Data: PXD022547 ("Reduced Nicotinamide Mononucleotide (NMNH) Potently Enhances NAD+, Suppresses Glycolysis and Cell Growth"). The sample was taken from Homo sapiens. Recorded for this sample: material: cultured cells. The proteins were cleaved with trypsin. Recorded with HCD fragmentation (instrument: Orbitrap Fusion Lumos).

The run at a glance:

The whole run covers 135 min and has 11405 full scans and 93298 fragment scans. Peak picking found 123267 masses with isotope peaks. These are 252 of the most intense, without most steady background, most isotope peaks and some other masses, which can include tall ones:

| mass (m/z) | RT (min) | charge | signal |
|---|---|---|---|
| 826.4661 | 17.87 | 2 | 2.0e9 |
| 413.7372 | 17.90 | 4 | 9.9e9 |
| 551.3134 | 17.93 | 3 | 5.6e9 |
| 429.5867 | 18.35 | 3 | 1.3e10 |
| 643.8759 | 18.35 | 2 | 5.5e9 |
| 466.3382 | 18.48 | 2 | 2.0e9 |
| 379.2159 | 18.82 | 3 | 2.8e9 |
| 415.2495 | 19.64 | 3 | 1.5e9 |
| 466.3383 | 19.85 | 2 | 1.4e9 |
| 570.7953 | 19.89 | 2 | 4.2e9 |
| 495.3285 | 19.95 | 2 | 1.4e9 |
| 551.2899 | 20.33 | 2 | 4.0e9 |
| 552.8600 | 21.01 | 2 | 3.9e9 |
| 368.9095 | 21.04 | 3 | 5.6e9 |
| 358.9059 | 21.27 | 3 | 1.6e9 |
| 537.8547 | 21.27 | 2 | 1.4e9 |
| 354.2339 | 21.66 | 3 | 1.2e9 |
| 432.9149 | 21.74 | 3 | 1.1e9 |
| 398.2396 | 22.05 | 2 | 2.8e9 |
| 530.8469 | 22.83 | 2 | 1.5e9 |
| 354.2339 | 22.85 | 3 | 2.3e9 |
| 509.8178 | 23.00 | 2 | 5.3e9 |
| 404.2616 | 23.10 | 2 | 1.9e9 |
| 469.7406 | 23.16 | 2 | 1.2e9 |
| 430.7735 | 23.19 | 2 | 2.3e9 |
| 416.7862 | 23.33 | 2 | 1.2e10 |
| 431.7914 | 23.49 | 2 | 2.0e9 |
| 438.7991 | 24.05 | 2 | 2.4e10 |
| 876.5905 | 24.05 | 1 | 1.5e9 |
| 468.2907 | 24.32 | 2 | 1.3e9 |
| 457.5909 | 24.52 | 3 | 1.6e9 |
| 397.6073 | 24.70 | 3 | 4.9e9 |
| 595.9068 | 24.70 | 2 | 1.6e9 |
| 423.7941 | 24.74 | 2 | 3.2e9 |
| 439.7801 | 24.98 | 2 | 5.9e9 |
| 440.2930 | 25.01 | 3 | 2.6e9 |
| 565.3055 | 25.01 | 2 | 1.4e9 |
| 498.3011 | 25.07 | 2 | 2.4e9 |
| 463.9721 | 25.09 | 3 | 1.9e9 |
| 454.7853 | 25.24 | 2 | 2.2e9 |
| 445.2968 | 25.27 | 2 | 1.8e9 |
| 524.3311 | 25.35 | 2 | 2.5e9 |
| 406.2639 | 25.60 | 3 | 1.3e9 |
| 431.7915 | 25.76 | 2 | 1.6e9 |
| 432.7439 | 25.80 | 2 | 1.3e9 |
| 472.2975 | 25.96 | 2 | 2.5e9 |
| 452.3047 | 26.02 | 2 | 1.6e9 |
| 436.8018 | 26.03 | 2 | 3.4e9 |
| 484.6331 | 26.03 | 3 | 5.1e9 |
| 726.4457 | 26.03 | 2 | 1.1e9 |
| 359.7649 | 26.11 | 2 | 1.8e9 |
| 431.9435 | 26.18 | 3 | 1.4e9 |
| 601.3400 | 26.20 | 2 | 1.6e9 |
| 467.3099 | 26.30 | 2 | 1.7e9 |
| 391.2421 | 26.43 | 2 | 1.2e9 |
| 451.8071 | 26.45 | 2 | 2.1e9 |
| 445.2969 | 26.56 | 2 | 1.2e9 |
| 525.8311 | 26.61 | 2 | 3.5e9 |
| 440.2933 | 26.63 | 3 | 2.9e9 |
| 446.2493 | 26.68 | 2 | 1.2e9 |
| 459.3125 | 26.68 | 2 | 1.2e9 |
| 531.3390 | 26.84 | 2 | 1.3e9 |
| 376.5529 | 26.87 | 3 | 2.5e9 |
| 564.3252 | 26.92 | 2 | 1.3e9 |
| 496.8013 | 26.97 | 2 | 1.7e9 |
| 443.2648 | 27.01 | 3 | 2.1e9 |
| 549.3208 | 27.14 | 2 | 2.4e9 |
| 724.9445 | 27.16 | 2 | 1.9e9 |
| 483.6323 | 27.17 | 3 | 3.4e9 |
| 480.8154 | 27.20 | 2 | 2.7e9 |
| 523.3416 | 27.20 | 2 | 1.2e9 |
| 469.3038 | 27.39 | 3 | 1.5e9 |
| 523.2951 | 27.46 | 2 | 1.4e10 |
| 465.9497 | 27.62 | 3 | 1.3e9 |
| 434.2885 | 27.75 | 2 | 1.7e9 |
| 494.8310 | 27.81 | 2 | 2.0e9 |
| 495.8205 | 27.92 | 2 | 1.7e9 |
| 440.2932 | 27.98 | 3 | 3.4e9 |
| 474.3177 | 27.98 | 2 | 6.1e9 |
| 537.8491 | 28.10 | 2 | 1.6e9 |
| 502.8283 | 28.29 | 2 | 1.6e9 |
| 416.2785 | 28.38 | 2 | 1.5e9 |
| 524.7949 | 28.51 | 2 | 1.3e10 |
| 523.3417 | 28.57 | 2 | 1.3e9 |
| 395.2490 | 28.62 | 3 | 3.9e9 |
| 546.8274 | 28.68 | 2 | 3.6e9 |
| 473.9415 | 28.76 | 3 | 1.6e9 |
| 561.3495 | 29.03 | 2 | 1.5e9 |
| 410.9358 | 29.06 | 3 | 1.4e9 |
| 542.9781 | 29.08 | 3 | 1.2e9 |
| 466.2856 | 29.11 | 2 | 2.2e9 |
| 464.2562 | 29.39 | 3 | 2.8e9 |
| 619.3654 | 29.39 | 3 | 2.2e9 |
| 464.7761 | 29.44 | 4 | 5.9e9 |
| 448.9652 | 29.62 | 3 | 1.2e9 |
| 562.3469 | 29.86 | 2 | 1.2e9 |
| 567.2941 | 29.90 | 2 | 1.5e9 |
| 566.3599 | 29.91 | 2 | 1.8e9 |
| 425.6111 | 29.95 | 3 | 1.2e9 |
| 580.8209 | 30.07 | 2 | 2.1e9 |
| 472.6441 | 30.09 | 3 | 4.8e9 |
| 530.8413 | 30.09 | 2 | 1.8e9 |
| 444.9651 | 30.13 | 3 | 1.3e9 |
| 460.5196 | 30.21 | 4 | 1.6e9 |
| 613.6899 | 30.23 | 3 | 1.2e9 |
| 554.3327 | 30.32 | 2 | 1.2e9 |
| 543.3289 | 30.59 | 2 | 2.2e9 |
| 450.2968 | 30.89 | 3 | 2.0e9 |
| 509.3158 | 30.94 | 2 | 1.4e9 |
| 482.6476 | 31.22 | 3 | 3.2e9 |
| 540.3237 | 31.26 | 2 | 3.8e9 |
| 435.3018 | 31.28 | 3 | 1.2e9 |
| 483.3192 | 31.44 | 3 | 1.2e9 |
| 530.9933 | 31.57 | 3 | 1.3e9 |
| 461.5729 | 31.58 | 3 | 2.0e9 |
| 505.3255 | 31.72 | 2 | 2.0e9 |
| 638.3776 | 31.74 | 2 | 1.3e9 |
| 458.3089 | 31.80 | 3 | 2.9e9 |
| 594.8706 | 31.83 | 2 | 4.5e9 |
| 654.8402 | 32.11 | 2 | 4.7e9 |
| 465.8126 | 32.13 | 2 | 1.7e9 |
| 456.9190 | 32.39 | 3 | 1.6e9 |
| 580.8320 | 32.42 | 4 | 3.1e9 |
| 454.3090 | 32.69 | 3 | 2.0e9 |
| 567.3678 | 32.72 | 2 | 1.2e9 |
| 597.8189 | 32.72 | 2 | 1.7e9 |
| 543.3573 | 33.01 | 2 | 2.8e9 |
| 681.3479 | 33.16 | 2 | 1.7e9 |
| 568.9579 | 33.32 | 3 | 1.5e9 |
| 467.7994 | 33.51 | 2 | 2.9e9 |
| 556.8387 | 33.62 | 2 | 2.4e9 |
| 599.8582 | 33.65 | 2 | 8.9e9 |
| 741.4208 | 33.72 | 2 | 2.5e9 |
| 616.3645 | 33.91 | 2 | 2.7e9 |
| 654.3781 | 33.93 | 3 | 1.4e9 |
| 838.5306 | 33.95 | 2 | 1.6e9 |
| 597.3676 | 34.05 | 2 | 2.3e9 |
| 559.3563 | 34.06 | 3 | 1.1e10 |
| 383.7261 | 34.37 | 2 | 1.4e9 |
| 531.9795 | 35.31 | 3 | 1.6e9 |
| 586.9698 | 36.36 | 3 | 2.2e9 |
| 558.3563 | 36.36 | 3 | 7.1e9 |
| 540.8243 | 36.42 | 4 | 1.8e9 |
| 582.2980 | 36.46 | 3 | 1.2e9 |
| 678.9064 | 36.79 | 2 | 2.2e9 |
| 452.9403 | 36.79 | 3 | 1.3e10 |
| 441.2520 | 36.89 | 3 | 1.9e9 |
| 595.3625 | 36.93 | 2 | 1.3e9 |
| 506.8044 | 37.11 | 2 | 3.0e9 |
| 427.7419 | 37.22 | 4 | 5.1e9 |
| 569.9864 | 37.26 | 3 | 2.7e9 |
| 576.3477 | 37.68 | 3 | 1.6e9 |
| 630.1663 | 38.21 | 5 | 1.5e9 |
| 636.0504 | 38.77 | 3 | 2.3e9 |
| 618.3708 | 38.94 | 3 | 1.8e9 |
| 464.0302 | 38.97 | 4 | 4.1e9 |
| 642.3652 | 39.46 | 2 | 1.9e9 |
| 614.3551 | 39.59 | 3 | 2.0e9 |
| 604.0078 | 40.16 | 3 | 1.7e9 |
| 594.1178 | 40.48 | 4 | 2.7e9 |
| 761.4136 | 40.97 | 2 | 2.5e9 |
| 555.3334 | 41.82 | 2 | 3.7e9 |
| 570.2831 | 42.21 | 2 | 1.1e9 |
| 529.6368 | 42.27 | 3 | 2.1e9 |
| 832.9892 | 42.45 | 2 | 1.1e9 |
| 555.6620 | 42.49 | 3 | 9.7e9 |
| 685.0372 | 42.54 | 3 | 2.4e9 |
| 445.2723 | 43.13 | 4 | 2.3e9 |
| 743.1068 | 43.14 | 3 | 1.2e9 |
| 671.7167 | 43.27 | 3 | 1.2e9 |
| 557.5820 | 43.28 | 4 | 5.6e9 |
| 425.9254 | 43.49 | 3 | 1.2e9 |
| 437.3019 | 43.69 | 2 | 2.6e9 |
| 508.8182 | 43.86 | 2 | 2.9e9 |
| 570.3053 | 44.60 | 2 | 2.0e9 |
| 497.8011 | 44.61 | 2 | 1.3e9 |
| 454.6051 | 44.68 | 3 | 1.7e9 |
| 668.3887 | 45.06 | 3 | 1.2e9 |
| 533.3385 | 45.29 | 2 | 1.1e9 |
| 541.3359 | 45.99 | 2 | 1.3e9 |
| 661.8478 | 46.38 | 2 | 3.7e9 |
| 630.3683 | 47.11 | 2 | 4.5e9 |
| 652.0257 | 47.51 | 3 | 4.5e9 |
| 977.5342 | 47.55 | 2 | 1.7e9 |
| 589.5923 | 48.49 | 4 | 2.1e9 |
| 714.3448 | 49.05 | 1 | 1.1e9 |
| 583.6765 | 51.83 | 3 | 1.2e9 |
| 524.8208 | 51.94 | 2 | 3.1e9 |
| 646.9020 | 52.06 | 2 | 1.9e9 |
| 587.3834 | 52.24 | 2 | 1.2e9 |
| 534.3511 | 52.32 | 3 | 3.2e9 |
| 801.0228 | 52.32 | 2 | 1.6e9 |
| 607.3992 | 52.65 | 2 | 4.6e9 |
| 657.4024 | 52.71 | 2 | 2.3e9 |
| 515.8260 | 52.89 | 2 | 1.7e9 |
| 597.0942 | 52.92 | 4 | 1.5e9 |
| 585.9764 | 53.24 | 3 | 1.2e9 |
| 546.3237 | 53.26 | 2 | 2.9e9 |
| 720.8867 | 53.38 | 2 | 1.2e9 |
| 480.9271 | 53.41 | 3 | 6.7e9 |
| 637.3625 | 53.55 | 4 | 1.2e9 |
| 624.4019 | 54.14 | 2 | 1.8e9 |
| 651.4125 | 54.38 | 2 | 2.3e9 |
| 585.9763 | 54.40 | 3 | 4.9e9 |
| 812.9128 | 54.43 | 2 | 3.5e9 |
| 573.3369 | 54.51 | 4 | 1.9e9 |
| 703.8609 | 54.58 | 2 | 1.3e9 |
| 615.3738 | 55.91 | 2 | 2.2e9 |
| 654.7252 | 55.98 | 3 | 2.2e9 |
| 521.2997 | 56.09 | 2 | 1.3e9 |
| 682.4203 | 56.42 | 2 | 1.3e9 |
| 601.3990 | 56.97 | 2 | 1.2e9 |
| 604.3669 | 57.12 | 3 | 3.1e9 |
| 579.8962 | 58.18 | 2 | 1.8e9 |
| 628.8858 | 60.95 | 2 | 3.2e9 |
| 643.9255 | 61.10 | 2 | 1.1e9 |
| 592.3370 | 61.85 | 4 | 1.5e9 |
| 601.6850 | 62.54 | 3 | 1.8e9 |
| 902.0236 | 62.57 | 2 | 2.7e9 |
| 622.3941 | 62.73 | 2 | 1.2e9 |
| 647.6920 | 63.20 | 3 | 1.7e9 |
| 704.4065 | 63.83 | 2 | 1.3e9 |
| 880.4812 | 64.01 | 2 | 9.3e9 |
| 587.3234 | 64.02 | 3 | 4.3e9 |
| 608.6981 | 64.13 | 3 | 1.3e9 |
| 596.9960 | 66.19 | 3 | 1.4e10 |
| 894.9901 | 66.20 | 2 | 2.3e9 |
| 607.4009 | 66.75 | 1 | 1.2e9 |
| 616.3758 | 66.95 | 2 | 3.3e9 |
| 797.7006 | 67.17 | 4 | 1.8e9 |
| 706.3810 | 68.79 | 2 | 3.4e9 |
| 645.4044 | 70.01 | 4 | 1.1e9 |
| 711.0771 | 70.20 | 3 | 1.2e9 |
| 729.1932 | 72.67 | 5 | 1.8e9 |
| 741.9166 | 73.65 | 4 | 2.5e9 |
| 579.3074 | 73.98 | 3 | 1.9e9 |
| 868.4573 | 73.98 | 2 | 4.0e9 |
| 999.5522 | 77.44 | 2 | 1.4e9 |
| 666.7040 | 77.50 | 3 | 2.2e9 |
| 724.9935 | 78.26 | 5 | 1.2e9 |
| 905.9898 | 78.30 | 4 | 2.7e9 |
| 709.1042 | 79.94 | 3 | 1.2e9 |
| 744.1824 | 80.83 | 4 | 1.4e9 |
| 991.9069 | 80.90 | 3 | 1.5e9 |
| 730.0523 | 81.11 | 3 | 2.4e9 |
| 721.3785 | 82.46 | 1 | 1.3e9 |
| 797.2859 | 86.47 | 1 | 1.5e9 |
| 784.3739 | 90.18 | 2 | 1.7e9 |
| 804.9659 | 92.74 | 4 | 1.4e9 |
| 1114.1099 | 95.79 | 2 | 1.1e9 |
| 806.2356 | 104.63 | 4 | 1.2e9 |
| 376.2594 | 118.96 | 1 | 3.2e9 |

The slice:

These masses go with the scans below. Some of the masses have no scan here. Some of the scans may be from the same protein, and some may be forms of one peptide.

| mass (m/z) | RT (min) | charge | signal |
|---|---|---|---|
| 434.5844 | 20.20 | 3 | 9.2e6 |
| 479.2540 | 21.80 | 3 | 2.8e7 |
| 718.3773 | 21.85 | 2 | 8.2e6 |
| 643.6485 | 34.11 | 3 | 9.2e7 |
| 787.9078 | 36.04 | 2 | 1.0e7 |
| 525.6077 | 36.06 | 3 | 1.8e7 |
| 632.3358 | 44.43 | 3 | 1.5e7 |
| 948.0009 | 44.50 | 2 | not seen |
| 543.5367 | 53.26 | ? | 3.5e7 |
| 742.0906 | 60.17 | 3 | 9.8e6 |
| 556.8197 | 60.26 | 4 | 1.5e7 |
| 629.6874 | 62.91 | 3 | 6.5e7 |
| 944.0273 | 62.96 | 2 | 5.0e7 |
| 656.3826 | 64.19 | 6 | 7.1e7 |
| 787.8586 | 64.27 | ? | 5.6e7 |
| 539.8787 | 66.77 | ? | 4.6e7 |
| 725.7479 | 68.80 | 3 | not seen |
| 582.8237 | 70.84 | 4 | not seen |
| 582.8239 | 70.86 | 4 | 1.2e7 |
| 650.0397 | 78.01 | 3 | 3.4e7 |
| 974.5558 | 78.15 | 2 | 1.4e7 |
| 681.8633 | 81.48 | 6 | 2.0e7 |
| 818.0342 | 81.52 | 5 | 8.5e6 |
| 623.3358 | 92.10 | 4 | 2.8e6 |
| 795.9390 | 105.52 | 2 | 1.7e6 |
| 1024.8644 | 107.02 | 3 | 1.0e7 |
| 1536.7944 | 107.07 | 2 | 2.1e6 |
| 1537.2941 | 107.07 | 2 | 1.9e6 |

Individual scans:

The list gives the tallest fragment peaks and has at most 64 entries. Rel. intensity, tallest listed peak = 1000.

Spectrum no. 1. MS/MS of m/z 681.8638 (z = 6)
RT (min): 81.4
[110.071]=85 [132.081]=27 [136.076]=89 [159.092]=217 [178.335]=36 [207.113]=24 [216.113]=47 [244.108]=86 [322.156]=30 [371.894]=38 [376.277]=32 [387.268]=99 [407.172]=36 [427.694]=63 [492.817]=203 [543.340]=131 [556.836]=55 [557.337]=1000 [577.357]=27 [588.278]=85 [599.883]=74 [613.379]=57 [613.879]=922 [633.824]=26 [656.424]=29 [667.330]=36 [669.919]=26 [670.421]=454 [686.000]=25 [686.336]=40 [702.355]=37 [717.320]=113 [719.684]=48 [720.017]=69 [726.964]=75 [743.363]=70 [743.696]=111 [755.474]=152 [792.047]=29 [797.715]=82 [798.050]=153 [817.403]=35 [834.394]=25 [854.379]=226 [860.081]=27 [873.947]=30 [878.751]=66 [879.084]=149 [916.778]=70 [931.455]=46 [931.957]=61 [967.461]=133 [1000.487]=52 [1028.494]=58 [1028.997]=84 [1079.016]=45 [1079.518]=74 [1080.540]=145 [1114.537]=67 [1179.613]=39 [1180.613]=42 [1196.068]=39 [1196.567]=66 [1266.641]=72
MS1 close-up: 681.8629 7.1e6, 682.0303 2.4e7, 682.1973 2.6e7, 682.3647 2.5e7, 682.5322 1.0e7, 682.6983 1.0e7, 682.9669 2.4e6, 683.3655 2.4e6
Call: (tmt)-K(tmt)VSPNELILGWYATGHDITEHSVLIHEYYSR [0.99]
What each peak is: 110.071 = immonium H | 136.076 = immonium Y | 159.092 = immonium W | 216.113 = internal GW-CO | 244.108 = internal GW | 387.268 = b3++ | 407.172 = internal GWY | 427.694 = y6++ | 492.817 = b5++ | 557.337 = b6++ | 588.278 = y4 | 613.879 = b7++ | 633.824 = y10++ | 670.421 = b8++ | 686.000 = y17+++ | 686.336 = y17+++ M+1 | 702.355 = y11++ | 717.320 = y5 | 719.684 = y18+++ | 720.017 = y18+++ M+1 | 726.964 = b9++ | 743.363 = y19+++ | 743.696 = y19+++ M+1 | 755.474 = b10++ | 797.715 = y20+++ | 798.050 = y20+++ M+1 | 817.403 = y13++ | 854.379 = y6 | 873.947 = y14++ | 878.751 = y22+++ | 879.084 = y22+++ M+1 | 931.455 = y15++ | 931.957 = y15++ M+1 | 967.461 = y7 | 1028.494 = y17++ | 1028.997 = y17++ M+1 | 1079.016 = y18++ | 1079.518 = y18++ M+1 | 1080.540 = y8 | 1114.537 = y19++ | 1179.613 = y9 | 1180.613 = y9 M+1 | 1196.068 = y20++ | 1196.567 = y20++ M+1 | 1266.641 = y10

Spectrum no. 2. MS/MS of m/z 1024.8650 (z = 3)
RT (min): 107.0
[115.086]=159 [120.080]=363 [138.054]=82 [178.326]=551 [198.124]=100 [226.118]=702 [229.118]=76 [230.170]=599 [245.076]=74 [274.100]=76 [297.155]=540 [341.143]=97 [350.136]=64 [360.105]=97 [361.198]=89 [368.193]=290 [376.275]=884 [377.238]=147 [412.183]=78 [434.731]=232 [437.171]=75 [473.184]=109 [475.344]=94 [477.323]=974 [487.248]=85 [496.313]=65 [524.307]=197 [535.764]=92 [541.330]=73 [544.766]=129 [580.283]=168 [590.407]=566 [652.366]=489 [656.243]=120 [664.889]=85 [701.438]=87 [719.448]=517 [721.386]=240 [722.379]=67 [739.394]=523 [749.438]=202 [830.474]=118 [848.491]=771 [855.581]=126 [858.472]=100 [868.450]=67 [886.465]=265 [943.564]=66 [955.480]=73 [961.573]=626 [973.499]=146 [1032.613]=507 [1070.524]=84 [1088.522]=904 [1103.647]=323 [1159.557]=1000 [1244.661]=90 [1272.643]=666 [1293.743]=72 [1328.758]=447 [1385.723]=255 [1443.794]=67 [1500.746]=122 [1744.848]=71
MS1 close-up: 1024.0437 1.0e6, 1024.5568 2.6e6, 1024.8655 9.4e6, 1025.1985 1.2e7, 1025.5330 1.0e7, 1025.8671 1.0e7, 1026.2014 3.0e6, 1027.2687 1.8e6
Call: (tmt)-FFQSFSDALIDEDPQAALEELTK(tmt) [0.99]
What each peak is: 120.080 = immonium F | 198.124 = internal PQ-CO | 226.118 = internal PQ | 229.118 = internal ID | 230.170 = intact tag | 245.076 = internal DE | 297.155 = internal PQA | 341.143 = internal DPQ | 350.136 = internal FSD | 360.105 = internal DED | 368.193 = internal PQAA | 376.275 = y1 | 377.238 = b1 | 412.183 = internal DPQA | 473.184 = internal IDED | 477.323 = y2 | 496.313 = a2 | 524.307 = b2 | 590.407 = y3 | 652.366 = b3 | 664.889 = y10++ | 701.438 = y4-H2O | 719.448 = y4 | 721.386 = b4-H2O | 739.394 = b4 | 830.474 = y5-H2O | 848.491 = y5 | 858.472 = a5 | 868.450 = b5-H2O | 886.465 = b5 | 943.564 = y6-H2O | 955.480 = b6-H2O | 961.573 = y6 | 973.499 = b6 | 1032.613 = y7 | 1070.524 = b7-H2O | 1088.522 = b7 | 1103.647 = y8 | 1159.557 = b8 | 1272.643 = b9 | 1328.758 = y10 | 1385.723 = b10 | 1443.794 = y11 | 1500.746 = b11

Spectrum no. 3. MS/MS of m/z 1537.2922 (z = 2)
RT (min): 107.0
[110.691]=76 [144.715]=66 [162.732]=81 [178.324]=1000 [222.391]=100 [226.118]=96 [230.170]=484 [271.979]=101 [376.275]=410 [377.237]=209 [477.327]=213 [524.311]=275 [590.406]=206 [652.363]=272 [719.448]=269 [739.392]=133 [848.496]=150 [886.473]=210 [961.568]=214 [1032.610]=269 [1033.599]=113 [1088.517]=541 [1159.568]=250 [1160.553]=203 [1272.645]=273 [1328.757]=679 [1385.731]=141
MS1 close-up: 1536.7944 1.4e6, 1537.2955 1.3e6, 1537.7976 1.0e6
Call: (tmt)-FFQSFSDALIDEDPQAALEELTK(tmt) picked at isotope +1 [0.99]
What each peak is: 226.118 = internal PQ | 230.170 = intact tag | 376.275 = y1 | 377.237 = b1 | 477.327 = y2 | 524.311 = b2 | 590.406 = y3 | 652.363 = b3 | 719.448 = y4 | 739.392 = b4 | 848.496 = y5 | 886.473 = b5 | 961.568 = y6 | 1032.610 = y7 | 1088.517 = b7 | 1159.568 = b8 | 1272.645 = b9 | 1328.757 = y10 | 1385.731 = b10

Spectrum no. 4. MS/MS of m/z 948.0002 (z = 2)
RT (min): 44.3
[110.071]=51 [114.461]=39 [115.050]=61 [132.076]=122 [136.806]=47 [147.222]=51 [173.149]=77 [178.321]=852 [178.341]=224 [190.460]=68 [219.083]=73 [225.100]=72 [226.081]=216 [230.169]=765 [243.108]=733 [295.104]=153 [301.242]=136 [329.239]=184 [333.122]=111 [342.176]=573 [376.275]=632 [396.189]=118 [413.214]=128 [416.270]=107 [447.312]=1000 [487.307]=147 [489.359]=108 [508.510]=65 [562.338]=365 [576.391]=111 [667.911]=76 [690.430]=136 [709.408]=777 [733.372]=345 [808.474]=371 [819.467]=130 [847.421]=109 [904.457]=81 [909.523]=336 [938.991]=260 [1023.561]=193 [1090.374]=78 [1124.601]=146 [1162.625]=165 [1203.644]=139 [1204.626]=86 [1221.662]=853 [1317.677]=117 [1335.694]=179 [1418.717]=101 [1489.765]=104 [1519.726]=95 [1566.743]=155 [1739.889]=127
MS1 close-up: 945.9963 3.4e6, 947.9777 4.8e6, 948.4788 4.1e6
Call: (tmt)-VSAMDNTQENSLK(tmt) [0.99]
What each peak is: 230.169 = intact tag | 301.242 = a1 | 329.239 = b1 | 376.275 = y1 | 416.270 = b2 | 487.307 = b3 | 489.359 = y2 | 576.391 = y3 | 690.430 = y4 | 733.372 = b5 | 847.421 = b6 | 938.991 = precursor-H2O++ | 1162.625 = y8 | 1519.726 = b12

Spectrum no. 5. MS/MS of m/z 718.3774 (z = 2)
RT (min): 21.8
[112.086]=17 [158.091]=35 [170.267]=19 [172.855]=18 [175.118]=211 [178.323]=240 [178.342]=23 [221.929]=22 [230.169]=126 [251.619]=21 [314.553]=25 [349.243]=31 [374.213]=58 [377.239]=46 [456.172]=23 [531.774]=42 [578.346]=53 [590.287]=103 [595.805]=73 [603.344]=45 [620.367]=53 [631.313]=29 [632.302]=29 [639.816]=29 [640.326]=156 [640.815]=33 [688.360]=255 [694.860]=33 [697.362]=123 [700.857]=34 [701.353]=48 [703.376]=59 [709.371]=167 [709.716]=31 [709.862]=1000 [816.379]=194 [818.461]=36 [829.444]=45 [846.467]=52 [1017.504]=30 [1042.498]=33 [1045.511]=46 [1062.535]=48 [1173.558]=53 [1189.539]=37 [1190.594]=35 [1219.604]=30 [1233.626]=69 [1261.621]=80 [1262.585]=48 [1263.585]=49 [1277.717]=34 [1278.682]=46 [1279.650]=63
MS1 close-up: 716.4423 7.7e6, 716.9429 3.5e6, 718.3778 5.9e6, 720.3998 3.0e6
Call: (tmt)-FSRPESEQAR [0.99]
What each peak is: 112.086 = immonium R-NH3 | 158.091 = y1-NH3 | 175.118 = y1 | 230.169 = intact tag | 349.243 = a1 | 374.213 = y3 | 377.239 = b1 | 531.774 = b7++ | 590.287 = y5 | 595.805 = b8++ | 603.344 = b3-NH3 | 620.367 = b3 | 631.313 = b9++ | 709.371 = precursor-H2O++ | 709.862 = precursor-NH3++ | 816.379 = y7 | 829.444 = b5-NH3 | 846.467 = b5 | 1042.498 = y9-NH3 | 1045.511 = b7-NH3 | 1062.535 = b7 | 1173.558 = b8-NH3 | 1190.594 = b8 | 1261.621 = b9

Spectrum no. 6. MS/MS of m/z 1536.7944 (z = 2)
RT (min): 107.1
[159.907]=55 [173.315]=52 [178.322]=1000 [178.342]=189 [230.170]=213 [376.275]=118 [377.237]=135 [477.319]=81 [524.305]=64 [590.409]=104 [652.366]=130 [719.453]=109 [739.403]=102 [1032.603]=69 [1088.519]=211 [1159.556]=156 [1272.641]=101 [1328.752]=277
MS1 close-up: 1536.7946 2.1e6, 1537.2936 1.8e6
The same neutral mass as scan 2, in a different charge state and at about the same time. Shared peaks include scan 2's b8, b9, y1, y2, y3, y4, y7 and y10.
Call: (tmt)-FFQSFSDALIDEDPQAALEELTK(tmt) [0.99]
What each peak is: 230.170 = intact tag | 376.275 = y1 | 377.237 = b1 | 477.319 = y2 | 524.305 = b2 | 590.409 = y3 | 652.366 = b3 | 719.453 = y4 | 739.403 = b4 | 1032.603 = y7 | 1088.519 = b7 | 1159.556 = b8 | 1272.641 = b9 | 1328.752 = y10

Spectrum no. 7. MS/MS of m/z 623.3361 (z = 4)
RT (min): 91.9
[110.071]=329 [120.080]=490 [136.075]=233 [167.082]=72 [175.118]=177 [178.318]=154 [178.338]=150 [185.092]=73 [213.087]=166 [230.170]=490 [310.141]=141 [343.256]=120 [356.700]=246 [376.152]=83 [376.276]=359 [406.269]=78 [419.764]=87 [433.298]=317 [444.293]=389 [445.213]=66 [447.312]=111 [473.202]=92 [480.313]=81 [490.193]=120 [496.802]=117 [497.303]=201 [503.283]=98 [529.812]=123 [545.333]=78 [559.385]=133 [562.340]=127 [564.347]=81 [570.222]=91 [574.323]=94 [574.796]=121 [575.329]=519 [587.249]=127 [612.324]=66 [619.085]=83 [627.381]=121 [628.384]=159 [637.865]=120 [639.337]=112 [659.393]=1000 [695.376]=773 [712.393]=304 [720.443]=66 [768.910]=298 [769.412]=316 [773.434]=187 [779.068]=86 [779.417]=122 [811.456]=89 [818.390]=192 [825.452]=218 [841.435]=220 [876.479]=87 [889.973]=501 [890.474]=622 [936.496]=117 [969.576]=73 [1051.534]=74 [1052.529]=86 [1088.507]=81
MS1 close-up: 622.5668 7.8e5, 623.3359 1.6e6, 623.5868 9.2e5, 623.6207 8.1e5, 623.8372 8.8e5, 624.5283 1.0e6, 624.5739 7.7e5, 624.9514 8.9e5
Call: (tmt)-LC(cam)AEDVK(tmt)DFLEHMAVVR [0.99]
What each peak is: 110.071 = immonium H | 120.080 = immonium F | 175.118 = y1 | 230.170 = intact tag | 343.256 = b1 | 356.700 = y6++ | 444.293 = y4 | 503.283 = b2 | 574.323 = b3 | 575.329 = y5 | 619.085 = precursor-NH3++++ | 637.865 = b7++ | 639.337 = b12+++ | 695.376 = b8++ | 712.393 = y6 | 768.910 = b9++ | 769.412 = b9++ M+1 | 818.390 = b5 | 825.452 = b10++ | 841.435 = y7 | 889.973 = b11++ | 890.474 = b11++ M+1

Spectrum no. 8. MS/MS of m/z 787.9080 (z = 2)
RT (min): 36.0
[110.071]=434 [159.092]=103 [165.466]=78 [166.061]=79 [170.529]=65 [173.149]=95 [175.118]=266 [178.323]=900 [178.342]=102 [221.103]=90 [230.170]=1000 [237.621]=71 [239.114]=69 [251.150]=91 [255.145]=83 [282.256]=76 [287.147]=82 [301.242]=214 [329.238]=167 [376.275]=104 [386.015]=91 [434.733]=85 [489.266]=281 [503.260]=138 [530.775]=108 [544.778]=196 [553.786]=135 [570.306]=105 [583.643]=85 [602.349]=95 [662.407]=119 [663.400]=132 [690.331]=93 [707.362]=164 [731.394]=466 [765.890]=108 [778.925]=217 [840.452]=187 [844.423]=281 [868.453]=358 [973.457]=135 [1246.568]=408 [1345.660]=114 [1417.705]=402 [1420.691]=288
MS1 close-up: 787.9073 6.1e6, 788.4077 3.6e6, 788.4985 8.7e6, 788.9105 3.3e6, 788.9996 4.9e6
Call: (tmt)-VC(cam)IEHHTFFR [0.99]
What each peak is: 110.071 = immonium H | 175.118 = y1 | 221.103 = internal HT-H2O | 230.170 = intact tag | 239.114 = internal HT | 301.242 = a1 | 329.238 = b1 | 434.733 = b5++ | 489.266 = b2 | 503.260 = b6++ | 544.778 = b7-H2O++ | 553.786 = b7++ | 570.306 = y4 | 602.349 = b3 | 690.331 = y5-NH3 | 707.362 = y5 | 731.394 = b4 | 844.423 = y6 | 868.453 = b5 | 973.457 = y7 | 1246.568 = y9

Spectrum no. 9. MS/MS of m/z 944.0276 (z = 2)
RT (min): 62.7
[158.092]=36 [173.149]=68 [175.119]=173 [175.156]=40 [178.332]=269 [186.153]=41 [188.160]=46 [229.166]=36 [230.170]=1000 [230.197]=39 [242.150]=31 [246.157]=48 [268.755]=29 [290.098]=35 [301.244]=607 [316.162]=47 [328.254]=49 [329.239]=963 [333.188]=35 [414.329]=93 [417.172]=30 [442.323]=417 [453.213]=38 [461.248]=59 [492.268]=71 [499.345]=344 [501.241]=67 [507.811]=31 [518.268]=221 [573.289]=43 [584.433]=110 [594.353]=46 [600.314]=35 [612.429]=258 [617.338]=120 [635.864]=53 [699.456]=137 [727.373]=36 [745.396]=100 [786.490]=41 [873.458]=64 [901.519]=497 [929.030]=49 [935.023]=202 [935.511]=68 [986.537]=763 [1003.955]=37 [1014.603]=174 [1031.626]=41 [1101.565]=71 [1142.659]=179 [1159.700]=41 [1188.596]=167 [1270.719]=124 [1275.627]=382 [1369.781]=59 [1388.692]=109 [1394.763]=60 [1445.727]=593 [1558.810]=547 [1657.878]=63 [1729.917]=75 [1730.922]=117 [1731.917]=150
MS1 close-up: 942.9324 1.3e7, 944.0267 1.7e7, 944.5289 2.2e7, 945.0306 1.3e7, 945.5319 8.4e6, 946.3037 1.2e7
Call: (tmt)-VIGLSSDLQQVGGASAR [0.99]
What each peak is: 158.092 = y1-NH3 | 175.119 = y1 | 230.170 = intact tag | 242.150 = internal LQ | 246.157 = y2 | 290.098 = internal SSD | 301.244 = a1 | 316.162 = y3-NH3 | 329.239 = b1 | 333.188 = y3 | 414.329 = a2 | 442.323 = b2 | 461.248 = y5 | 499.345 = b3 | 501.241 = y6-NH3 | 518.268 = y6 | 584.433 = a4 | 600.314 = y7-NH3 | 612.429 = b4 | 617.338 = y7 | 699.456 = b5 | 745.396 = y8 | 786.490 = b6 | 873.458 = y9 | 901.519 = b7 | 935.023 = precursor-H2O++ | 935.511 = precursor-NH3++ | 986.537 = y10 | 1014.603 = b8 | 1101.565 = y11 | 1142.659 = b9 | 1188.596 = y12 | 1270.719 = b10 | 1275.627 = y13 | 1369.781 = b11 | 1445.727 = y15 | 1558.810 = y16

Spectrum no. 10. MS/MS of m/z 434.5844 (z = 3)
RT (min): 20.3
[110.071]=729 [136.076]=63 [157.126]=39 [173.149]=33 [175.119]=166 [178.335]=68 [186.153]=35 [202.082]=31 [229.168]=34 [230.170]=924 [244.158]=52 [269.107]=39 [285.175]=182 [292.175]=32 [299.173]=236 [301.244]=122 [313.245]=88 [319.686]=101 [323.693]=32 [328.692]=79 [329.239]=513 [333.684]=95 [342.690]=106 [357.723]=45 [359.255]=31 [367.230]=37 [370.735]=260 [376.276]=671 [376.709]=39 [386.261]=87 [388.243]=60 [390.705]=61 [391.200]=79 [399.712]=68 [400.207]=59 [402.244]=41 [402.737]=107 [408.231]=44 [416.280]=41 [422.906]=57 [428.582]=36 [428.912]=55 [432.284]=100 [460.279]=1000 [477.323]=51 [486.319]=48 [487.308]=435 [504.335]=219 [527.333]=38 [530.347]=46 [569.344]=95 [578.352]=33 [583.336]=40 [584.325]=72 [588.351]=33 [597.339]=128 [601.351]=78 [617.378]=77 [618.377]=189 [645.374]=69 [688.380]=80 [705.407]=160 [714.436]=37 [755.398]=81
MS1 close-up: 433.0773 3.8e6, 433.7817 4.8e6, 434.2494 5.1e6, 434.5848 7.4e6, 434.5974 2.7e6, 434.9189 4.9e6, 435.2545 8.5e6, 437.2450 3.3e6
Call: (tmt)-VMHSNQK(tmt) [0.99]
What each peak is: 110.071 = immonium H | 202.082 = internal SN | 230.170 = intact tag | 244.158 = y2-NH3++ | 269.107 = internal MH | 299.173 = b3++ | 301.244 = a1 | 329.239 = b1 | 333.684 = b4-H2O++ | 342.690 = b4++ | 376.276 = y1 | 390.705 = b5-H2O++ | 391.200 = b5-NH3++ | 399.712 = b5++ | 428.582 = precursor-H2O+++ | 428.912 = precursor-NH3+++ | 432.284 = a2 | 460.279 = b2 | 487.308 = y2-NH3 | 504.335 = y2 | 569.344 = a3 | 597.339 = b3 | 601.351 = y3-NH3 | 618.377 = y3 | 688.380 = y4-NH3 | 705.407 = y4

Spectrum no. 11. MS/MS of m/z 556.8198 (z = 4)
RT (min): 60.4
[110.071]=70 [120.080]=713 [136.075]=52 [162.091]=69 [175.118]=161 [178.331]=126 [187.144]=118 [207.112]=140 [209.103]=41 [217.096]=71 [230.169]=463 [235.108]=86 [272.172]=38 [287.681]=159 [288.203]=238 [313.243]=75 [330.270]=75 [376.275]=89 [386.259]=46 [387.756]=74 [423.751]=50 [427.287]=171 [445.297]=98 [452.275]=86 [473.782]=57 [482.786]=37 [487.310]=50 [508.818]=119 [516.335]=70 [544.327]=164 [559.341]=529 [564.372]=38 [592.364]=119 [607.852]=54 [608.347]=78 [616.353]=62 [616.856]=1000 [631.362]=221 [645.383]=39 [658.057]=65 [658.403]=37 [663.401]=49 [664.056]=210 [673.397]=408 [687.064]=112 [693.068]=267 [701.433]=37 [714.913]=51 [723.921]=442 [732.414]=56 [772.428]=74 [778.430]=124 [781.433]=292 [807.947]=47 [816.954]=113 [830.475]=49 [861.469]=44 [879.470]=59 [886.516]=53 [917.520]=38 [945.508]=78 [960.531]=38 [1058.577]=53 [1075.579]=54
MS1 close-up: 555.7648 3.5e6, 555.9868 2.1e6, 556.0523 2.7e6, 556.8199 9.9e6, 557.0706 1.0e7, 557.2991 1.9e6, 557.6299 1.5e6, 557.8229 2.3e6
Call: FSK(tmt)ADTIDTIEK(tmt)EIR [0.99]
What each peak is: 120.080 = immonium F | 175.118 = y1 | 207.112 = a2 | 217.096 = b2-H2O | 230.169 = intact tag | 235.108 = b2 | 287.681 = b3-H2O++ | 288.203 = y2 | 387.756 = y4++ | 427.287 = internal SK(tmt)-H2O | 445.297 = internal SK(tmt) | 452.275 = y5++ | 487.310 = internal EK(tmt) | 508.818 = y6++ | 516.335 = internal SK(tmt)A | 544.327 = internal K(tmt)AD | 559.341 = y7++ | 564.372 = a3 | 592.364 = b3 | 607.852 = y8-H2O++ | 608.347 = y8-NH3++ | 616.353 = internal EK(tmt)E | 616.856 = y8++ | 631.362 = internal SK(tmt)AD | 663.401 = b4 | 664.056 = y13+++ | 673.397 = y9++ | 693.068 = y14+++ | 701.433 = internal TIEK(tmt) | 714.913 = y10-H2O++ | 723.921 = y10++ | 772.428 = y11-H2O++ | 778.430 = b5 | 781.433 = y11++ | 807.947 = y12-H2O++ | 816.954 = y12++ | 861.469 = b6-H2O | 879.470 = b6 | 886.516 = y5-NH3

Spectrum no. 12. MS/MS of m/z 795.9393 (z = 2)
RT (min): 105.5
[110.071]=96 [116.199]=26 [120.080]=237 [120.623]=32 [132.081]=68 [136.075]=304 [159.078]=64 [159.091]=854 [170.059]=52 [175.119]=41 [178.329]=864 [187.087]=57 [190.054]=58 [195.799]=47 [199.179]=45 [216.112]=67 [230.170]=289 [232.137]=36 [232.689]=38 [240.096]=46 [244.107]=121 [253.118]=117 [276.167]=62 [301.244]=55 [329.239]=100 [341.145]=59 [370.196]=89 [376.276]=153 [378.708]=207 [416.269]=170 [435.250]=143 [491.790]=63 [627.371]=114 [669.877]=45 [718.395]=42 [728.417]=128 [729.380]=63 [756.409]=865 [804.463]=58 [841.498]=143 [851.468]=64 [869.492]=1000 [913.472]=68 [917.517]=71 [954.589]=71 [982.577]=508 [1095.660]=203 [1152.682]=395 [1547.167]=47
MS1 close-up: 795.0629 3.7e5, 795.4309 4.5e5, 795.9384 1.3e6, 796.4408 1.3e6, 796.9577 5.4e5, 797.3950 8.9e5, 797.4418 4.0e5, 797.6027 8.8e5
Call: (tmt)-VSPNELILGWYA [0.99]
What each peak is: 136.075 = immonium Y | 159.091 = immonium W | 216.112 = internal GW-CO | 230.170 = intact tag | 244.107 = internal GW | 253.118 = y2 | 301.244 = a1 | 329.239 = b1 | 341.145 = internal PNE | 416.269 = b2 | 627.371 = b4 | 728.417 = a5 | 756.409 = b5 | 841.498 = a6 | 869.492 = b6 | 982.577 = b7 | 1095.660 = b8 | 1152.682 = b9

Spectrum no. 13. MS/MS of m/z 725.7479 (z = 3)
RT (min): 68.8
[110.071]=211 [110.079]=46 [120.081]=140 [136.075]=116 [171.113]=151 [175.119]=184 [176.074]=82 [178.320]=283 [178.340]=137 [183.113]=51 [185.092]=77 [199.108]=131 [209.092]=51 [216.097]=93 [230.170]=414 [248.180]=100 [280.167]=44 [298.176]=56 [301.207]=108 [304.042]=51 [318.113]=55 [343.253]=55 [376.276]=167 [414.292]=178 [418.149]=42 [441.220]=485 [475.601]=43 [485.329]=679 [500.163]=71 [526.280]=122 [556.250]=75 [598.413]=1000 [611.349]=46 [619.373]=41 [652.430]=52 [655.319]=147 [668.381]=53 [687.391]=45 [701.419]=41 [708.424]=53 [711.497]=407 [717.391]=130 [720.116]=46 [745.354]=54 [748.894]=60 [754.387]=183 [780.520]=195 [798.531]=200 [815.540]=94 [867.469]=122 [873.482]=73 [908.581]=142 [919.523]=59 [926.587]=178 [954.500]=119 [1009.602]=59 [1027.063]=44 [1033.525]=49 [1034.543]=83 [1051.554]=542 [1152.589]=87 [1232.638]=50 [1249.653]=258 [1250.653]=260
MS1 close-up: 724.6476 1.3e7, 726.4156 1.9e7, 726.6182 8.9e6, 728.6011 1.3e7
Call: (tmt)-ALAILSQPTPSLVVDHER [0.99]
What each peak is: 110.071 = immonium H | 171.113 = internal PT-CO | 175.119 = y1 | 185.092 = internal PS | 199.108 = internal PT | 216.097 = internal SQ | 230.170 = intact tag | 280.167 = internal PSL-H2O | 298.176 = internal PSL | 301.207 = b1 | 414.292 = b2 | 441.220 = y3 | 485.329 = b3 | 526.280 = y9++ | 556.250 = y4 | 598.413 = b4 | 655.319 = y5 | 711.497 = b5 | 754.387 = y6 | 780.520 = b6-H2O | 798.531 = b6 | 867.469 = y7 | 908.581 = b7-H2O | 926.587 = b7 | 954.500 = y8 | 1051.554 = y9 | 1232.638 = y11-NH3 | 1249.653 = y11 | 1250.653 = y11 M+1

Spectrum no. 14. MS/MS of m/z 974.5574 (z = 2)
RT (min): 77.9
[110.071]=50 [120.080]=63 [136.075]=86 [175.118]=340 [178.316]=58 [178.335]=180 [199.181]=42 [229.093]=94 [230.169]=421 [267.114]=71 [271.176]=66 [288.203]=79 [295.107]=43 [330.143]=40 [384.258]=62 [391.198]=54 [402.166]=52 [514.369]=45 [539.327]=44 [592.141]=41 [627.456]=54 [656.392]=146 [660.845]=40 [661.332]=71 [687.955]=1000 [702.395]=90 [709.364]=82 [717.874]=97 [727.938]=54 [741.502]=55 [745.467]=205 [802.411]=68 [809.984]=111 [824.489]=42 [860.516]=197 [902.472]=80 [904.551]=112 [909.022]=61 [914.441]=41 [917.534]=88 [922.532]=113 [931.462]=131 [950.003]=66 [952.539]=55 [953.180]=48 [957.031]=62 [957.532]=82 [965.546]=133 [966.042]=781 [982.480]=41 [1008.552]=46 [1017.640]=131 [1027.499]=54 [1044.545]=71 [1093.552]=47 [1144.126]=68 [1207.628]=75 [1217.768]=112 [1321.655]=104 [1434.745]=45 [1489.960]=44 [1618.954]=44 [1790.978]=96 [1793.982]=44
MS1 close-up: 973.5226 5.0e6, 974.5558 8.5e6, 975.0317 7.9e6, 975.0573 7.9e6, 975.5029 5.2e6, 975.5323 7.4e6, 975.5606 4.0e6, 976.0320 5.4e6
Call: NNTEDK(tmt)LYNLLLLR [0.99]
What each peak is: 136.075 = immonium Y | 175.118 = y1 | 229.093 = b2 | 230.169 = intact tag | 271.176 = y2-NH3 | 288.203 = y2 | 330.143 = b3 | 384.258 = y3-NH3 | 391.198 = internal LYN | 514.369 = y4 | 627.456 = y5 | 661.332 = b9++ | 687.955 = y9++ | 709.364 = b10-NH3++ | 717.874 = b10++ | 741.502 = y6 | 745.467 = y10++ | 809.984 = y11++ | 860.516 = y12++ | 904.551 = y7 | 909.022 = y13-NH3++ | 914.441 = b6-NH3 | 917.534 = y13++ | 931.462 = b6 | 965.546 = precursor-H2O++ | 966.042 = precursor-NH3++ | 1017.640 = y8 | 1044.545 = b7 | 1207.628 = b8 | 1321.655 = b9 | 1434.745 = b10 | 1489.960 = y10 | 1618.954 = y11

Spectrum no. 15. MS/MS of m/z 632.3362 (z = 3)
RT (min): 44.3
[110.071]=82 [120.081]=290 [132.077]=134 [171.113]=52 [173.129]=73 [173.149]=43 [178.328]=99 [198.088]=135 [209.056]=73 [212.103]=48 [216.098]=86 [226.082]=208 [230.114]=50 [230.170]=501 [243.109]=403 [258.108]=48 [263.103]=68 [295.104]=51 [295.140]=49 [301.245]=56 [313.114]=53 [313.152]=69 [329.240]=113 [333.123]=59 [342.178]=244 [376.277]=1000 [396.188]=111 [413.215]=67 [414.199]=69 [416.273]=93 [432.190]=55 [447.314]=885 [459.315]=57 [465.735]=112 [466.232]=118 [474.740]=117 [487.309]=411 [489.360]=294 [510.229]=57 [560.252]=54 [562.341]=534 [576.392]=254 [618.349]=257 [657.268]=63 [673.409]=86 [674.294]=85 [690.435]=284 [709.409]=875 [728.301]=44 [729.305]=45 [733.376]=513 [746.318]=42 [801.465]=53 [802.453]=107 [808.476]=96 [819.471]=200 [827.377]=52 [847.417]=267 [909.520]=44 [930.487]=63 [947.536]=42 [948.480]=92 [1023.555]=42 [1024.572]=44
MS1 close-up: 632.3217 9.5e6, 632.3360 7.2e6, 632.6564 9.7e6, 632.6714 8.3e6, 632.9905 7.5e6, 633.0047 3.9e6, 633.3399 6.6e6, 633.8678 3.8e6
The same neutral mass as scan 4, at another charge and at about the same time. Shared peaks include that scan's b2, b3, b5, b6, y1, y2, y3 and y4.
Call: (tmt)-VSAMDNTQENSLK(tmt) [0.99]
What each peak is: 230.170 = intact tag | 301.245 = a1 | 329.240 = b1 | 376.277 = y1 | 416.273 = b2 | 459.315 = a3 | 487.309 = b3 | 489.360 = y2 | 576.392 = y3 | 618.349 = b4 | 673.409 = y4-NH3 | 690.435 = y4 | 733.376 = b5 | 801.465 = y5-H2O | 802.453 = y5-NH3 | 819.471 = y5 | 847.417 = b6 | 947.536 = y6

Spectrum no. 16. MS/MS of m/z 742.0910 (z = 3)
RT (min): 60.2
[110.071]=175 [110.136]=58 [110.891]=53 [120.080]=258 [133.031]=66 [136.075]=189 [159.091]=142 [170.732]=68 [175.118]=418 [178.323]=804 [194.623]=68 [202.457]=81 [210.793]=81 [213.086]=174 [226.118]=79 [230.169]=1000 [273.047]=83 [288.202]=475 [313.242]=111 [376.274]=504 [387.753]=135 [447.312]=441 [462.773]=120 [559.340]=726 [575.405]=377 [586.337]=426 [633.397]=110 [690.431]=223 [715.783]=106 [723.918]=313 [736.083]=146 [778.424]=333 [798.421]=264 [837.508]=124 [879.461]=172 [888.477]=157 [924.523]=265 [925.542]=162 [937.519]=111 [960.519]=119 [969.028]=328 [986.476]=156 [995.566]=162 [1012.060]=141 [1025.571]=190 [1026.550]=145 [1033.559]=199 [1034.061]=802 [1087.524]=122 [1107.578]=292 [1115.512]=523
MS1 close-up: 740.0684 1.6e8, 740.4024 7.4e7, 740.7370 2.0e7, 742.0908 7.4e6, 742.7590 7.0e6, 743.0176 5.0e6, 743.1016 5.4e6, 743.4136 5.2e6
Same neutral mass as scan 11, in a different charge state and at about the same time. Recurring here: scan 11's b5, b6, y1, y2, y4++, y7++ and y10++.
Call: FSK(tmt)ADTIDTIEK(tmt)EIR [0.99]
What each peak is: 120.080 = immonium F | 175.118 = y1 | 230.169 = intact tag | 288.202 = y2 | 387.753 = y4++ | 559.340 = y7++ | 723.918 = y10++ | 736.083 = precursor-H2O+++ | 778.424 = b5 | 879.461 = b6 | 960.519 = b13-NH3++ | 969.028 = b13++ | 995.566 = y13++ | 1025.571 = b14++ | 1107.578 = b8

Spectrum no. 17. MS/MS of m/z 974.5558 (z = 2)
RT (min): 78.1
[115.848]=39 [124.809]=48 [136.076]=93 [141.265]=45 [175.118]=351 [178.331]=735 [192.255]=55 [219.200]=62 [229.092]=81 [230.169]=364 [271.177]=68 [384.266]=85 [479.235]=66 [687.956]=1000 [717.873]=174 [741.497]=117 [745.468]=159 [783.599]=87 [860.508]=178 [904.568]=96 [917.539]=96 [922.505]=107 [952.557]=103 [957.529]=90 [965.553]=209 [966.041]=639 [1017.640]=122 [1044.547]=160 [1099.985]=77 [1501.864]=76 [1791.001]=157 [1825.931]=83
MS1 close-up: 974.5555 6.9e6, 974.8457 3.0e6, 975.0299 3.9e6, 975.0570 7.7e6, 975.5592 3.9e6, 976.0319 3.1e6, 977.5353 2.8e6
Same precursor as scan 14 and at about the same time. Shared peaks include scan 14's y1, y6, y7, y8, y9++, y10++, y12++ and y13++.
Call: NNTEDK(tmt)LYNLLLLR [0.99]
What each peak is: 136.076 = immonium Y | 175.118 = y1 | 229.092 = b2 | 230.169 = intact tag | 271.177 = y2-NH3 | 384.266 = y3-NH3 | 687.956 = y9++ | 717.873 = b10++ | 741.497 = y6 | 745.468 = y10++ | 860.508 = y12++ | 904.568 = y7 | 917.539 = y13++ | 965.553 = precursor-H2O++ | 966.041 = precursor-NH3++ | 1017.640 = y8 | 1044.547 = b7

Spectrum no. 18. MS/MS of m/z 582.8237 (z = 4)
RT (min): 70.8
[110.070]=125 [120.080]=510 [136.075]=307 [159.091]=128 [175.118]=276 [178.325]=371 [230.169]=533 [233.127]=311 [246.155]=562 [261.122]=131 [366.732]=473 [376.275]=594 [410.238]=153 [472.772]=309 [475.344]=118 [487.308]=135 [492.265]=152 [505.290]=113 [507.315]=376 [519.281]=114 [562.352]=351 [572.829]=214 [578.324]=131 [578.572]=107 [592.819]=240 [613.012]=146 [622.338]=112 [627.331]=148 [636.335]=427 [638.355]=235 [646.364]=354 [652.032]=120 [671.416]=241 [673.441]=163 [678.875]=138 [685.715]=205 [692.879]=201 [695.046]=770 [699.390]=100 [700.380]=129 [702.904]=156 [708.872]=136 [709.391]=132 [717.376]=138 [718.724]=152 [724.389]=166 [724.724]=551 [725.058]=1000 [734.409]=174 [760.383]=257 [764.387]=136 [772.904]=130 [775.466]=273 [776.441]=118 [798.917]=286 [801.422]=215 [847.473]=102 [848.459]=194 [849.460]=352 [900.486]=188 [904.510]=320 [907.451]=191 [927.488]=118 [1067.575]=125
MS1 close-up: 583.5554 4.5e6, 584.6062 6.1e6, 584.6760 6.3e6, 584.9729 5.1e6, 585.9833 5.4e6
Call: (tmt)-FDREFLFSLPDK(tmt)EAR [0.99]
What each peak is: 120.080 = immonium F | 175.118 = y1 | 230.169 = intact tag | 246.155 = y2 | 366.732 = y4++ | 472.772 = y6++ | 487.308 = internal K(tmt)E | 492.265 = b2 | 519.281 = b6++ | 572.829 = y8++ | 578.324 = precursor-H2O++++ | 578.572 = precursor-NH3++++ | 592.819 = b7++ | 613.012 = y13+++ | 627.331 = b8-H2O++ | 636.335 = b8++ | 646.364 = y9++ | 652.032 = b12+++ | 692.879 = b9++ | 695.046 = b13+++ | 699.390 = internal PDK(tmt)E | 702.904 = y10++ | 718.724 = b14+++ | 760.383 = b4-NH3 | 776.441 = y11++ | 798.917 = b11++ | 907.451 = b5-NH3

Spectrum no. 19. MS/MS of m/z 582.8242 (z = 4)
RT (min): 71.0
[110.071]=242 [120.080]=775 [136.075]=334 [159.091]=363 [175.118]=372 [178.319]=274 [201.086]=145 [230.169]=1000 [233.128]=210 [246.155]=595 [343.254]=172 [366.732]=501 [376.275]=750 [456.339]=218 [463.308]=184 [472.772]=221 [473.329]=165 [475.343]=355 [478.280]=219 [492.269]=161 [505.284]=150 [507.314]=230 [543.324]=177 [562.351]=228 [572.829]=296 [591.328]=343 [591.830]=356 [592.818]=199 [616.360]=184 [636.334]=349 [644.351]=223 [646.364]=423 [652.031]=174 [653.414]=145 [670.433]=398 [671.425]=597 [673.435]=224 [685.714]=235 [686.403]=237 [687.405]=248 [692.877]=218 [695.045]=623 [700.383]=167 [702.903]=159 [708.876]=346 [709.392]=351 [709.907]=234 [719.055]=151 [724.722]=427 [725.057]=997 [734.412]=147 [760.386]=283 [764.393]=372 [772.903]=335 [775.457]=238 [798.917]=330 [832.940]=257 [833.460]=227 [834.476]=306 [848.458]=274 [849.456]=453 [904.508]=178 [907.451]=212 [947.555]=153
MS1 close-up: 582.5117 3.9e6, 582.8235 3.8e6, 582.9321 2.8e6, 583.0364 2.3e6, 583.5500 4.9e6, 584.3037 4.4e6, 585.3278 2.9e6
Same precursor as scan 18 and at about the same time. Recurring here: scan 18's b13+++, y1, y2, y4++, y6++, y8++, y9++ and y10++.
Call: (tmt)-FDREFLFSLPDK(tmt)EAR [0.99]
What each peak is: 120.080 = immonium F | 175.118 = y1 | 230.169 = intact tag | 246.155 = y2 | 366.732 = y4++ | 472.772 = y6++ | 492.269 = b2 | 572.829 = y8++ | 592.818 = b7++ | 636.334 = b8++ | 646.364 = y9++ | 652.031 = b12+++ | 692.877 = b9++ | 695.045 = b13+++ | 702.903 = y10++ | 760.386 = b4-NH3 | 798.917 = b11++ | 907.451 = b5-NH3

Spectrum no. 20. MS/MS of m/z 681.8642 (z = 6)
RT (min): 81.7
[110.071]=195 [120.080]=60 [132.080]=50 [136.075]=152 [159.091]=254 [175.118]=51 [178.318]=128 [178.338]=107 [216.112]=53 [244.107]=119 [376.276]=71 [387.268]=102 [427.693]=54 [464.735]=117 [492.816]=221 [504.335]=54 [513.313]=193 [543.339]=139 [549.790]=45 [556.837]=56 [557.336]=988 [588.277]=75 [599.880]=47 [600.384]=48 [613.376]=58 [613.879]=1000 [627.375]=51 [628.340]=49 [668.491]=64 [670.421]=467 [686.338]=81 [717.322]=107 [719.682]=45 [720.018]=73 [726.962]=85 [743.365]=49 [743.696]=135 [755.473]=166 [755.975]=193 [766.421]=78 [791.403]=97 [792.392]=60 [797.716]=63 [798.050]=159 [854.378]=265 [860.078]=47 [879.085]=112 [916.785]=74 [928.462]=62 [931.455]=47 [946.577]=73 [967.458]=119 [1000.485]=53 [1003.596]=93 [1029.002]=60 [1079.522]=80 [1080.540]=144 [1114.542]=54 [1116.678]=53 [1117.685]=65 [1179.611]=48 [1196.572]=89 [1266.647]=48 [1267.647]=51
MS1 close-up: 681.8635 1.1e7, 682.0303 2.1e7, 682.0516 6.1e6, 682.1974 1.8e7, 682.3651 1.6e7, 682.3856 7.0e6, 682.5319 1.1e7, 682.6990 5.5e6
Same precursor as scan 1 and at about the same time. Recurring here: scan 1's y8, y9, y10, y15++, y18+++, y19++, y19+++ and y20+++.
Call: (tmt)-K(tmt)VSPNELILGWYATGHDITEHSVLIHEYYSR [0.99]
What each peak is: 110.071 = immonium H | 136.075 = immonium Y | 159.091 = immonium W | 175.118 = y1 | 216.112 = internal GW-CO | 244.107 = internal GW | 387.268 = b3++ | 427.693 = y6++ | 492.816 = b5++ | 557.336 = b6++ | 588.277 = y4 | 613.879 = b7++ | 668.491 = b2-H2O | 670.421 = b8++ | 717.322 = y5 | 719.682 = y18+++ | 720.018 = y18+++ M+1 | 726.962 = b9++ | 743.365 = y19+++ | 755.473 = b10++ | 755.975 = b10++ M+1 | 797.716 = y20+++ | 798.050 = y20+++ M+1 | 854.378 = y6 | 931.455 = y15++ | 967.458 = y7 | 1080.540 = y8 | 1114.542 = y19++ | 1179.611 = y9 | 1266.647 = y10 | 1267.647 = y10 M+1
Another precursor seems to contribute: (tmt)-VLLIYDGIHYDPLQR, 3+, precursor 682.05. Ions: 513.313 = y4 | 628.340 = y5 | 791.403 = y6 | 928.462 = y7 | 946.577 = b6 | 1003.596 = b7 | 1116.678 = b8

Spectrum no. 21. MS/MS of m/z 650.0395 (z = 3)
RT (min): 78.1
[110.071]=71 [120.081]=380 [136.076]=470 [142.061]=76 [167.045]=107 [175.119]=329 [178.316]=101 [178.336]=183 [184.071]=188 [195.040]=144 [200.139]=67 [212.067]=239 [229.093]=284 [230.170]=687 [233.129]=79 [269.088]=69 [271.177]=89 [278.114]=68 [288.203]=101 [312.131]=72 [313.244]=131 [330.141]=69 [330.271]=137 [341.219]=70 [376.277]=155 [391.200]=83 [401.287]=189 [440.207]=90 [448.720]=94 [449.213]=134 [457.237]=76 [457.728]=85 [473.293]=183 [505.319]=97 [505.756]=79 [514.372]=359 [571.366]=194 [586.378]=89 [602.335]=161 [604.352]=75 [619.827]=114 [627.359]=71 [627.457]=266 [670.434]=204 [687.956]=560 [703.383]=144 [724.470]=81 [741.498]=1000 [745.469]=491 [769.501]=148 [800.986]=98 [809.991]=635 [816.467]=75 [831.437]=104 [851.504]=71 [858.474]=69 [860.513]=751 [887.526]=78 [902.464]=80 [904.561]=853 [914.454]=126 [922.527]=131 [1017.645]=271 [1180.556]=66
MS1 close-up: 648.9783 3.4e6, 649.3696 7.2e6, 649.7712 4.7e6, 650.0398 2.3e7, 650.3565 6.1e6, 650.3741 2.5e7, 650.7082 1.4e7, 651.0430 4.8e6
The same neutral mass as scan 17, in a different charge state and at about the same time. Shared peaks include that scan's b2, y1, y6, y7, y8, y9++, y10++ and y12++.
Call: NNTEDK(tmt)LYNLLLLR [0.99]
What each peak is: 136.076 = immonium Y | 175.119 = y1 | 212.067 = b2-NH3 | 229.093 = b2 | 230.170 = intact tag | 271.177 = y2-NH3 | 278.114 = internal YN | 288.203 = y2 | 312.131 = b3-H2O | 330.141 = b3 | 341.219 = internal NLL | 391.200 = internal LYN | 401.287 = y3 | 457.237 = b6-H2O++ | 457.728 = b6-NH3++ | 473.293 = internal DK(tmt) | 514.372 = y4 | 586.378 = internal DK(tmt)L | 602.335 = internal EDK(tmt) | 627.457 = y5 | 687.956 = y9++ | 703.383 = internal TEDK(tmt) | 724.470 = y6-NH3 | 741.498 = y6 | 745.469 = y10++ | 800.986 = y11-H2O++ | 809.991 = y11++ | 851.504 = y12-H2O++ | 860.513 = y12++ | 904.561 = y7 | 1017.645 = y8

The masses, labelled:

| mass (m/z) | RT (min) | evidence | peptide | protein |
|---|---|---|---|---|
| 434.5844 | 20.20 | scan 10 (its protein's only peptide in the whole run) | (tmt)-VMHSNQK(tmt) | RAVER2 (rests on one peptide) |
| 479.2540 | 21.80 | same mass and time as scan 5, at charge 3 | (tmt)-FSRPESEQAR | POLR3E |
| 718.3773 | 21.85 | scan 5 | (tmt)-FSRPESEQAR | POLR3E |
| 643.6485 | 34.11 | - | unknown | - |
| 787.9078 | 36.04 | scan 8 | (tmt)-VC(cam)IEHHTFFR | EPB41L1 |
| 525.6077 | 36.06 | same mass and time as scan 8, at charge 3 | (tmt)-VC(cam)IEHHTFFR | EPB41L1 |
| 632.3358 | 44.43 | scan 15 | (tmt)-VSAMDNTQENSLK(tmt) | a variant or close relative of EPB41L1 |
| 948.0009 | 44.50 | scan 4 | (tmt)-VSAMDNTQENSLK(tmt) | a variant or close relative of EPB41L1 |
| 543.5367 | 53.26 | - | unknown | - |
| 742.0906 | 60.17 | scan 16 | FSK(tmt)ADTIDTIEK(tmt)EIR | USP15 |
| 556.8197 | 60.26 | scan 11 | FSK(tmt)ADTIDTIEK(tmt)EIR | USP15 |
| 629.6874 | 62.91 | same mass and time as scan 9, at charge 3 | (tmt)-VIGLSSDLQQVGGASAR | EIF3F |
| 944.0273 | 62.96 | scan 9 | (tmt)-VIGLSSDLQQVGGASAR | EIF3F |
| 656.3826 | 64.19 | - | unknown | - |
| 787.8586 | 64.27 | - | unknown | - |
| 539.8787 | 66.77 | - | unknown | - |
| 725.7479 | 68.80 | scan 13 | (tmt)-ALAILSQPTPSLVVDHER | ATAD2 |
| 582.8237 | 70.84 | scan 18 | (tmt)-FDREFLFSLPDK(tmt)EAR | ATAD2 |
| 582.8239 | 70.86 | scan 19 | (tmt)-FDREFLFSLPDK(tmt)EAR | ATAD2 |
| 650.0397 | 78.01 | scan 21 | NNTEDK(tmt)LYNLLLLR | USP15 |
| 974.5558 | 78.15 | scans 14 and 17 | NNTEDK(tmt)LYNLLLLR | USP15 |
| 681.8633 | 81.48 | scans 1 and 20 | (tmt)-K(tmt)VSPNELILGWYATGHDITEHSVLIHEYYSR | EIF3F |
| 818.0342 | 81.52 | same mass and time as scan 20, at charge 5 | (tmt)-K(tmt)VSPNELILGWYATGHDITEHSVLIHEYYSR | EIF3F |
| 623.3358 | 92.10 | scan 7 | (tmt)-LC(cam)AEDVK(tmt)DFLEHMAVVR | POLR3E |
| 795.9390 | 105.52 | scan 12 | (tmt)-VSPNELILGWYA | EIF3F |
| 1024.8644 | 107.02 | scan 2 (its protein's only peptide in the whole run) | (tmt)-FFQSFSDALIDEDPQAALEELTK(tmt) | SUGT1 (rests on one peptide) |
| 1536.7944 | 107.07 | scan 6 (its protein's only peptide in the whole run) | (tmt)-FFQSFSDALIDEDPQAALEELTK(tmt) | SUGT1 (rests on one peptide) |
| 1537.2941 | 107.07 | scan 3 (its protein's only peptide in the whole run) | (tmt)-FFQSFSDALIDEDPQAALEELTK(tmt) picked at isotope +1 | SUGT1 (rests on one peptide) |

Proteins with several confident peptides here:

- Scans 1, 9, 12 and 20: 3 peptides of Eukaryotic translation initiation factor 3 subunit F (EIF3F, O00303). These scans cover residues 162-192 and 262-278 of its 357 residues.
- Scans 4, 8 and 15: 2 peptides of Band 4.1-like protein 1 (EPB41L1, Q9H4G0) or of its close relatives.
- Scans 5 and 7: 2 peptides of DNA-directed RNA polymerase III subunit RPC5 (POLR3E, Q9NVU0). These scans cover residues 177-186 and 377-393 of its 708 residues.
- Scans 11, 14, 16, 17 and 21: 2 peptides of Ubiquitin carboxyl-terminal hydrolase 15 (USP15, Q9Y4E8). These scans cover residues 152-166 and 600-613 of its 981 residues.
- Scans 13, 18 and 19: 2 peptides of ATPase family AAA domain-containing protein 2 (ATAD2, Q6PL18). These scans cover residues 590-604 and 1315-1332 of its 1390 residues.